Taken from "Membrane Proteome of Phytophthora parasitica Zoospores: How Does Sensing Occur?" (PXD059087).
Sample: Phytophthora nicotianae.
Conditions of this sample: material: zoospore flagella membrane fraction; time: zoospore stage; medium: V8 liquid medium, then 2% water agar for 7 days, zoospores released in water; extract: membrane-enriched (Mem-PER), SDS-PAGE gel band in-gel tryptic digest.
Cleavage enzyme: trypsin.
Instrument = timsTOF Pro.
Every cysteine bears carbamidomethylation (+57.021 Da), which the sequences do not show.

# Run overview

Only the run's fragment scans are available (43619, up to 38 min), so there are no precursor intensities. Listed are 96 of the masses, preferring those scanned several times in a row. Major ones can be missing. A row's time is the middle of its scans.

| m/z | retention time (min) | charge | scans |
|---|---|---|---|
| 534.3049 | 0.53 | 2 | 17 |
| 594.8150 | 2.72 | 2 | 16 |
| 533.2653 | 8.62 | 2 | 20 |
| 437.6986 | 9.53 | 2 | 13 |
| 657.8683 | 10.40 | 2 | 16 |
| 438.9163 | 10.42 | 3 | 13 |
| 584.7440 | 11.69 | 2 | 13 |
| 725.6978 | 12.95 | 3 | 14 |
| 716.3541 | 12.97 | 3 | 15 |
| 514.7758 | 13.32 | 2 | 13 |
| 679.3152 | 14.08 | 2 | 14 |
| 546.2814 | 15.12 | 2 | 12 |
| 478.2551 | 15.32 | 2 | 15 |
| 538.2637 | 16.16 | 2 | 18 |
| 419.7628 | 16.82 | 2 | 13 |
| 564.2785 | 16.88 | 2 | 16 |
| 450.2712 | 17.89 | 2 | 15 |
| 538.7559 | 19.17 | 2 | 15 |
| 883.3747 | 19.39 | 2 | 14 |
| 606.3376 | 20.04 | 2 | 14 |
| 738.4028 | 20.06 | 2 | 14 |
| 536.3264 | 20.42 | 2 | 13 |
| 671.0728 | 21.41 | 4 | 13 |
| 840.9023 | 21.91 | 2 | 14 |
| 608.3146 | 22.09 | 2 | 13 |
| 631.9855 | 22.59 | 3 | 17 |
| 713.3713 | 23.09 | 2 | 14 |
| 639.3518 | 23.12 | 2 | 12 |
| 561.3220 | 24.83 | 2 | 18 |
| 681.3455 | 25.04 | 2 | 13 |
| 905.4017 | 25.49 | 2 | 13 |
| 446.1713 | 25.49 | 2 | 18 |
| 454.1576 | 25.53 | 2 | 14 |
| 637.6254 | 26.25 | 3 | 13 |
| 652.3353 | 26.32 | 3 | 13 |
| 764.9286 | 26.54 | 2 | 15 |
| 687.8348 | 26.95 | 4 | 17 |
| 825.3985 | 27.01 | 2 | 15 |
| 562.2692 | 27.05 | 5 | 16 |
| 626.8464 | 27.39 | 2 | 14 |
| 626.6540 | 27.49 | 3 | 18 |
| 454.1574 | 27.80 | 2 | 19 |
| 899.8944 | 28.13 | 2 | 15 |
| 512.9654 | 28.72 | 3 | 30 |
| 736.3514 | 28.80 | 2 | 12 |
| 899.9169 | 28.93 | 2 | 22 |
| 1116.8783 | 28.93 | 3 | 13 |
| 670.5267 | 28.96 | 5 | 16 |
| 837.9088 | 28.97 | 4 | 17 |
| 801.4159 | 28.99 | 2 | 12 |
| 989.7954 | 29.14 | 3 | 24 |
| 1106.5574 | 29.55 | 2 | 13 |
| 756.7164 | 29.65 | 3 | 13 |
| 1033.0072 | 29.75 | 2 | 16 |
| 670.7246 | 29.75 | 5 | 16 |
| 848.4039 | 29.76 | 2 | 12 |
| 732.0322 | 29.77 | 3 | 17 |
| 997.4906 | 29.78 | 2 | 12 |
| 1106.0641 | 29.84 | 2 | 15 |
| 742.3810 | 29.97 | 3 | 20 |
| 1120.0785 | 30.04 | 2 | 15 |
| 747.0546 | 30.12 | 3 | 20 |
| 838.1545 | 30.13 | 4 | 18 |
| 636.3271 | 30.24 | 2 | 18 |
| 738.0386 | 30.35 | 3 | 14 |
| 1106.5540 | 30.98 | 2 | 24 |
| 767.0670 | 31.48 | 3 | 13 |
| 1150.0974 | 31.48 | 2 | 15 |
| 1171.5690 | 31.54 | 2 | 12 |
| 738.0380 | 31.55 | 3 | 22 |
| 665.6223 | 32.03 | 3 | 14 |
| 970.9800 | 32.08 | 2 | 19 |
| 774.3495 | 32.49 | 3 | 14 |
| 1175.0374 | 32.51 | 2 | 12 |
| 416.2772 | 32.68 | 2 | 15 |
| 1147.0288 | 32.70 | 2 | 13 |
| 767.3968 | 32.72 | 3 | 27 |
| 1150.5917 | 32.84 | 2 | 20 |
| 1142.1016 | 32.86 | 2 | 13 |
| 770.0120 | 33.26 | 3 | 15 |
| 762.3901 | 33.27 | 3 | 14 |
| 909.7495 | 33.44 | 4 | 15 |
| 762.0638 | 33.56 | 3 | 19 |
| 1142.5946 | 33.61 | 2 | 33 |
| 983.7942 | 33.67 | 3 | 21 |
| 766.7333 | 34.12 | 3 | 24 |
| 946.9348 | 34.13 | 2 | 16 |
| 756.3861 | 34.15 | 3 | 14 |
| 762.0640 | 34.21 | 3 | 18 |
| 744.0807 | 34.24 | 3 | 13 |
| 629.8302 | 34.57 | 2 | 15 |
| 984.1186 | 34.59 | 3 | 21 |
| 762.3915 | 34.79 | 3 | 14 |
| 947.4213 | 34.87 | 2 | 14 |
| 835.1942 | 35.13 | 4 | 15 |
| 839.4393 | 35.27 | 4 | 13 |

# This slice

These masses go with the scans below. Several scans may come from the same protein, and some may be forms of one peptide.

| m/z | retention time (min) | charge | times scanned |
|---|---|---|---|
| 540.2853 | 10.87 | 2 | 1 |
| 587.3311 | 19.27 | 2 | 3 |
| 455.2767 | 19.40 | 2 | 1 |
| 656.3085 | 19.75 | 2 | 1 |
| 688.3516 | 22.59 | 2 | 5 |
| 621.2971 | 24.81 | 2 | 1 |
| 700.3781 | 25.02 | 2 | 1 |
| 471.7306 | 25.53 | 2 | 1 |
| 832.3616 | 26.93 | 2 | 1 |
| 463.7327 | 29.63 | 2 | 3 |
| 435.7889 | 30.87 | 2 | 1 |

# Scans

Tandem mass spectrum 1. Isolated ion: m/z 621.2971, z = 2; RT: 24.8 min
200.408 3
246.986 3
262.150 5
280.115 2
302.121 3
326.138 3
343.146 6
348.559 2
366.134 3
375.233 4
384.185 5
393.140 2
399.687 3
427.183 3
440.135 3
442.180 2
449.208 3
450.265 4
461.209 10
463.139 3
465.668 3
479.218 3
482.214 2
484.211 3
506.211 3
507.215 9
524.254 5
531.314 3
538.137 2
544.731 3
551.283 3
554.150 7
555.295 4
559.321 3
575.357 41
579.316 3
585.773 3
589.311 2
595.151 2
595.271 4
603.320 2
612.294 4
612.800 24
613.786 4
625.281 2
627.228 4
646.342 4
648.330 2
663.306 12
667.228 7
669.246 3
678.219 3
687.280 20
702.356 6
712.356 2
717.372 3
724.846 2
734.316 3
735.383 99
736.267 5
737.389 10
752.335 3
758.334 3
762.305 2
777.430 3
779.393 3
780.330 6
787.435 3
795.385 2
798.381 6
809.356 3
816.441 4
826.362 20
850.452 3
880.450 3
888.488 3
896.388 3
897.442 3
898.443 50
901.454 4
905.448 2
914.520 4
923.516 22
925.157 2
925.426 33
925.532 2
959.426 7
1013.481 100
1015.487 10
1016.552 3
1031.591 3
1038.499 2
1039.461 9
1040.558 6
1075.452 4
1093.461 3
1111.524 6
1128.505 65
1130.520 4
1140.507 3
Hits:
- IDDYCLSLSR	confident, 99%
Peak annotations: 262.150 = y2+, 375.233 = y3+, 575.357 = y5+, 735.383 = y6+, 898.443 = y7+, 1013.481 = y8+, 1128.505 = y9+, 507.215 = b4+, 667.228 = b5+, 780.330 = b6+, 717.372 = y6-H2O+, 880.450 = y7-H2O+, 326.138 = b3-H2O+, 762.305 = b6-H2O+, 479.218 = a4+, 752.335 = a6+, 612.294 = parent-H2O++

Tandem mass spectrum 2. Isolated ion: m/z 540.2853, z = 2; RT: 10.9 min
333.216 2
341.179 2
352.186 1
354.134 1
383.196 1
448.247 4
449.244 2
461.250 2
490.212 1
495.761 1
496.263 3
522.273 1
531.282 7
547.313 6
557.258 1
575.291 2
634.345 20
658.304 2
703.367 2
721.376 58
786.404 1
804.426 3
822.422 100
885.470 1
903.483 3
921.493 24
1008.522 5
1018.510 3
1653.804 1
Hits:
- ASVTSSVDSVK	confident, 99%
Peak annotations: 333.216 = y3+, 448.247 = y4+, 547.313 = y5+, 634.345 = y6+, 721.376 = y7+, 822.422 = y8+, 921.493 = y9+, 461.250 = y9++, 1008.522 = y10+, 703.367 = y7-H2O+, 352.186 = y7-H2O++, 903.483 = y9-H2O+, 495.761 = y10-H2O++, 341.179 = b4-H2O+, 531.282 = parent-H2O++

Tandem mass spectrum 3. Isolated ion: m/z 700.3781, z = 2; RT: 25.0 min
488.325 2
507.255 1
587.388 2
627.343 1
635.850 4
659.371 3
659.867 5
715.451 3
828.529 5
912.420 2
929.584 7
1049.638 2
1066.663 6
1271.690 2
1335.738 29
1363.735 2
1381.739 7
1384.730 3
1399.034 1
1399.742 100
Hits:
- [Acetyl]-SGM[Oxidation]HTLQVTLVR	probable, 90%
Peak annotations: 488.325 = y4+, 587.388 = y5+, 715.451 = y6+, 828.529 = y7+, 929.584 = y8+, 635.850 = y11++, 912.420 = b8+, 627.343 = y11-NH3++, 1399.742 = parent+

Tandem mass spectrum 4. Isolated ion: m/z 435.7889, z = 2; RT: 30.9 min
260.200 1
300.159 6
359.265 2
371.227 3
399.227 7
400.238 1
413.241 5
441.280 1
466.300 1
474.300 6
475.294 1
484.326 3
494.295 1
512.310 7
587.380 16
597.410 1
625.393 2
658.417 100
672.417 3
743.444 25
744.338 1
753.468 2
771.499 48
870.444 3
Hits:
- VLALDVLK	confident, 99%
Peak annotations: 260.200 = y2+, 359.265 = y3+, 474.300 = y4+, 587.380 = y5+, 658.417 = y6+, 771.499 = y7+, 512.310 = b5+, 494.295 = b5-H2O+, 300.159 = ALD internal, 399.227 = ALDV internal, 413.241 = LALD internal

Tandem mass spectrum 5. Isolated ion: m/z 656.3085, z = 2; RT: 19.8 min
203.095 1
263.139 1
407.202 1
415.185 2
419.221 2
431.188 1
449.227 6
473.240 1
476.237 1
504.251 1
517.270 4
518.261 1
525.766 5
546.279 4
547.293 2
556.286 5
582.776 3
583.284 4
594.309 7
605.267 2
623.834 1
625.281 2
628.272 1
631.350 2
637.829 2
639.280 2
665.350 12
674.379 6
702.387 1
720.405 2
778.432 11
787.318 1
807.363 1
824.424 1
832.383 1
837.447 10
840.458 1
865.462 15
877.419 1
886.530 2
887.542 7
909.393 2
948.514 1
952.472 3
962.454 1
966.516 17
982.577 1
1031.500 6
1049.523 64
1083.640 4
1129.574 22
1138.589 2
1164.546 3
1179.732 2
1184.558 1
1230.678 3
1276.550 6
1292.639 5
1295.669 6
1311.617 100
Hits:
- FDPDYKNWAR	confident, 99%
Peak annotations: 546.279 = y4+, 674.379 = y5+, 837.447 = y6+, 419.221 = y6++, 952.472 = y7+, 1049.523 = y8+, 1164.546 = y9+, 582.776 = y9++, 1031.500 = y8-H2O+, 1311.617 = parent+, 504.251 = PDYK internal

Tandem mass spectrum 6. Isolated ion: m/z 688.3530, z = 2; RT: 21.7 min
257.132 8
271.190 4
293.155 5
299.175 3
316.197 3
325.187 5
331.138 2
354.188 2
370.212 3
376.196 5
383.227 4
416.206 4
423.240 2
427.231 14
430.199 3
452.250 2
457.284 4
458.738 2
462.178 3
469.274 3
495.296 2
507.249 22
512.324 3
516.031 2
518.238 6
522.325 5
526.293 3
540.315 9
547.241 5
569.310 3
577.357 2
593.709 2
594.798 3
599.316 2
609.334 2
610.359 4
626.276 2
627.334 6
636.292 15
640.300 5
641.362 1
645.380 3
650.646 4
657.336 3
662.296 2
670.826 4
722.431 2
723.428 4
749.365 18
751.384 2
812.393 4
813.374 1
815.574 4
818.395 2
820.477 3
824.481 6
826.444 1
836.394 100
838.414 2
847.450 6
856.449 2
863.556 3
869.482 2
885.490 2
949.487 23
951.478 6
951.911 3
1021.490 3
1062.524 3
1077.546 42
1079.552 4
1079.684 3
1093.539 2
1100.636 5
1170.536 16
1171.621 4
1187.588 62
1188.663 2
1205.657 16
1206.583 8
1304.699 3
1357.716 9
Hits:
- AVQQISLEMNSR	confident, 99%
Peak annotations: 376.196 = y3+, 636.292 = y5+, 749.365 = y6+, 836.394 = y7+, 949.487 = y8+, 1077.546 = y9+, 299.175 = b3+, 427.231 = b4+, 540.315 = b5+, 627.334 = b6+, 869.482 = b8+, 818.395 = y7-H2O+, 1187.588 = y10-H2O+, 594.798 = y10-NH3++, 609.334 = b6-H2O+, 722.431 = b7-H2O+, 512.324 = a5+, 370.212 = QQI internal

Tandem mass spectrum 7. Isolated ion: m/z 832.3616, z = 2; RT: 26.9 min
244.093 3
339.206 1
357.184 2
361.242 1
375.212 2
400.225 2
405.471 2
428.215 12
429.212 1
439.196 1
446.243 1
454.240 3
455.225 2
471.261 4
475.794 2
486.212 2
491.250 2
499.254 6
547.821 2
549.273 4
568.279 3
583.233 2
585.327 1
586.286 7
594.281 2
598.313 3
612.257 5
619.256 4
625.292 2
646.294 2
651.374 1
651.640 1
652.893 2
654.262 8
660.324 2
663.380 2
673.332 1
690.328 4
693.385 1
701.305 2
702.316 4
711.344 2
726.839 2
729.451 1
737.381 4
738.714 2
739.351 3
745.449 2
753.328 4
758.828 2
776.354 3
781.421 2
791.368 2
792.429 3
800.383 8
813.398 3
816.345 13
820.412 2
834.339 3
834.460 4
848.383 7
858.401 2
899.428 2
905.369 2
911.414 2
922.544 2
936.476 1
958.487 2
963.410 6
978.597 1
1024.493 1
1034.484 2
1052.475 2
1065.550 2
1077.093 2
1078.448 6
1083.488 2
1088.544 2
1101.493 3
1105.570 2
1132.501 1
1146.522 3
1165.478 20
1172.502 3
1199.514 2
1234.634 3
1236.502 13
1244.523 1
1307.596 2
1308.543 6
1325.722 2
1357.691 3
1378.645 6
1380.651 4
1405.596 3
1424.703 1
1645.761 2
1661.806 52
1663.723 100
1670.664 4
Hits:
- AGDLAASDFGFM[Oxidation]GM[Oxidation]GGK	confident, 99%
Peak annotations: 612.257 = y6+, 816.345 = y8+, 963.410 = y9+, 1078.448 = y10+, 1165.478 = y11+, 583.233 = y11++, 1236.502 = y12+, 654.262 = y13++, 244.093 = b3+, 357.184 = b4+, 428.215 = b5+, 499.254 = b6+, 586.286 = b7+, 701.305 = b8+, 848.383 = b9+, 1052.475 = b11+, 1199.514 = b12+, 702.316 = y14-NH3++, 568.279 = b7-H2O+, 471.261 = a6+, 1663.723 = parent+

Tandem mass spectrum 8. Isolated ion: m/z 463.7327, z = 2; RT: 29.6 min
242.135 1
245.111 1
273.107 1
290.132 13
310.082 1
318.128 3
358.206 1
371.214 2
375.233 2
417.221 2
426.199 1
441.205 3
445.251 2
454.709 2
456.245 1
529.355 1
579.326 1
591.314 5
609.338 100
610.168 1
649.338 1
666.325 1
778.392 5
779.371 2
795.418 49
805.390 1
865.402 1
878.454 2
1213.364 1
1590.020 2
Hits:
- MWFSSLR	probable, 90%
Peak annotations: 375.233 = y3+, 609.338 = y5+, 795.418 = y6+, 318.128 = b2+, 358.206 = y3-NH3+, 591.314 = y5-H2O+, 778.392 = y6-NH3+, 290.132 = a2+

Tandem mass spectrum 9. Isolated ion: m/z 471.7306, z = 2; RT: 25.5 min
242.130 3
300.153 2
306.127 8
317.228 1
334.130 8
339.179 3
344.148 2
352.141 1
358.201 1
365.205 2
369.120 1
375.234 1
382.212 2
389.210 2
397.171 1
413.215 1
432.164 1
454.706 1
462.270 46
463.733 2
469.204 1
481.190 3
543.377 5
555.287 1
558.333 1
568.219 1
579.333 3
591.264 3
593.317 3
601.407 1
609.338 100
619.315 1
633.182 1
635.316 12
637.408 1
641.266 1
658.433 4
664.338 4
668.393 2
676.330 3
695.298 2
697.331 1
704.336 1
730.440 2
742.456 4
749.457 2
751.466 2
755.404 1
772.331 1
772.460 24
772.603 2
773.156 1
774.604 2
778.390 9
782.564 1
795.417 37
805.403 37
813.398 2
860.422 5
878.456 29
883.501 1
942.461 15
Relative to scan 8, the neutral mass is about 16.00 Da heavier. The peaks in common include scan 8's y3+, y5+ and y6+.
Hits:
- M[Oxidation]WFSSLR	probable, 95%
Peak annotations: 375.234 = y3+, 462.270 = y4+, 609.338 = y5+, 795.417 = y6+, 481.190 = b3+, 568.219 = b4+, 778.390 = y6-NH3+, 389.210 = y6-H2O++, 704.336 = b6-CH4SO+, 306.127 = a2+

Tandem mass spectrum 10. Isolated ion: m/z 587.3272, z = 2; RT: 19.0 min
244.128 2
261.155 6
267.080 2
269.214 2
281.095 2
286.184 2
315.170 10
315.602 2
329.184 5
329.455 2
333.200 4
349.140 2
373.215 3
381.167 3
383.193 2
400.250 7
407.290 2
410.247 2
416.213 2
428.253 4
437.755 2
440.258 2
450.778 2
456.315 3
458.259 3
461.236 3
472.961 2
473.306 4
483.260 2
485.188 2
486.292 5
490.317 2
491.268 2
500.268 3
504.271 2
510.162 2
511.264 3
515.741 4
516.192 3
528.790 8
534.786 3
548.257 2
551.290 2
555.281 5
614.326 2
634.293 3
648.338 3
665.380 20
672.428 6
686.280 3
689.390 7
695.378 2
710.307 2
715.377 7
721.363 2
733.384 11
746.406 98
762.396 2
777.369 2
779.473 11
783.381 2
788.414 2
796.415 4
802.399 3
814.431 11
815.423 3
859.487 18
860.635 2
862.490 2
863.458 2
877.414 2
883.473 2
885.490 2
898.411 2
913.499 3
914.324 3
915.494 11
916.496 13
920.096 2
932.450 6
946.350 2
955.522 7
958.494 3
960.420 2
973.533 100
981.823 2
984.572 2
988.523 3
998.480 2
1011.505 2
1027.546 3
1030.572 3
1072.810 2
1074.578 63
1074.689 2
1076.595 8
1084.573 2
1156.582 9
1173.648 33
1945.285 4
Hits:
- VTGGIGTDLVNK	confident, 99%
Peak annotations: 261.155 = y2+, 473.306 = y4+, 689.390 = y6+, 746.406 = y7+, 859.487 = y8+, 916.496 = y9+, 973.533 = y10+, 1074.578 = y11+, 315.170 = b4+, 428.253 = b5+, 814.431 = b9+, 913.499 = b10+, 1027.546 = b11+, 244.128 = y2-NH3+, 955.522 = y10-H2O+, 528.790 = y11-H2O++, 410.247 = b5-H2O+, 796.415 = b9-H2O+, 1173.648 = parent+, 329.184 = TGGI internal

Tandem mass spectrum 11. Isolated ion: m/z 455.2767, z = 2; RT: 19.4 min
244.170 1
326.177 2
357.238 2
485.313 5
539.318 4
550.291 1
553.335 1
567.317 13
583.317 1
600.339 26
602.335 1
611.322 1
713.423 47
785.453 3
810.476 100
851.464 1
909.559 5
Hits:
- VPLDQLPK	confident, 99%
Peak annotations: 244.170 = y2+, 485.313 = y4+, 600.339 = y5+, 713.423 = y6+, 810.476 = y7+, 583.317 = y5-NH3+, 567.317 = PLDQL internal

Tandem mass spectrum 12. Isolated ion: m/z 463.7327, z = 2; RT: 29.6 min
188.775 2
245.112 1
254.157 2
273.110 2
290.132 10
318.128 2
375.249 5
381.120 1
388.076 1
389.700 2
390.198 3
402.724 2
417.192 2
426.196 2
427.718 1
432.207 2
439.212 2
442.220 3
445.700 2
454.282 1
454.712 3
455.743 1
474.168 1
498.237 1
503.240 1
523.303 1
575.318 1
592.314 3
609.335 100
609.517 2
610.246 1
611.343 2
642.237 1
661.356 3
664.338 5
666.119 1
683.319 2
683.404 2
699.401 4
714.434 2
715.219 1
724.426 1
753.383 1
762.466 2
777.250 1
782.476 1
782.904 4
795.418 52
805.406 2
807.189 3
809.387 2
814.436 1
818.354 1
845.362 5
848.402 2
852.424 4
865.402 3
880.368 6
Hits: not identified

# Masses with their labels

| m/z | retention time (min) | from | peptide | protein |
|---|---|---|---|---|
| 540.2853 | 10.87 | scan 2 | ASVTSSVDSVK | Uncharacterized protein (W2G746) |
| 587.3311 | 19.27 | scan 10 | VTGGIGTDLVNK | Uncharacterized protein (W2G746) |
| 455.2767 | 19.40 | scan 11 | VPLDQLPK | Uroporphyrinogen decarboxylase (W2HBP0) |
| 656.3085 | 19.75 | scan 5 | FDPDYKNWAR | Uncharacterized protein (W2NAW2) |
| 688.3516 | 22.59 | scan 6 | AVQQISLEMNSR | Uroporphyrinogen decarboxylase (W2HBP0) |
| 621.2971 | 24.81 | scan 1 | IDDYCLSLSR | Glucosylceramidase (A0A0W8CLP5) |
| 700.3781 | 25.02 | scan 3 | [Acetyl]-SGM[Oxidation]HTLQVTLVR | Calmodulin protein (W2M7B4) |
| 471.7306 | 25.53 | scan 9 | M[Oxidation]WFSSLR | Uncharacterized protein (W2NAW2) |
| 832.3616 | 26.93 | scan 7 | AGDLAASDFGFM[Oxidation]GM[Oxidation]GGK | Calmodulin protein (W2M7B4) |
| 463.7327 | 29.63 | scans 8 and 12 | MWFSSLR | Uncharacterized protein (W2NAW2) |
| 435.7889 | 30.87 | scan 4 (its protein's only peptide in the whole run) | VLALDVLK | Importin subunit alpha (W2P2Q2) (rests on one peptide) |

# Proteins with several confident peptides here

- Scans 2 and 10: 2 peptides of Uncharacterized protein (AM587_10007107, W2G746). These scans cover residues 114-124 and 222-233 of its 282 residues.
- Scans 3 and 7: 2 peptides of Calmodulin protein (AM587_10016039, W2M7B4). These scans cover residues 2-30 of its 250 residues.
- Scans 5, 8 and 9: 2 peptides of Uncharacterized protein (L914_09983, W2NAW2). These scans cover residues 1-7 and 58-67 of its 73 residues.
- Scans 6 and 11: 2 peptides of Uroporphyrinogen decarboxylase (L915_04035, W2HBP0). These scans cover residues 50-57 and 397-408 of its 408 residues.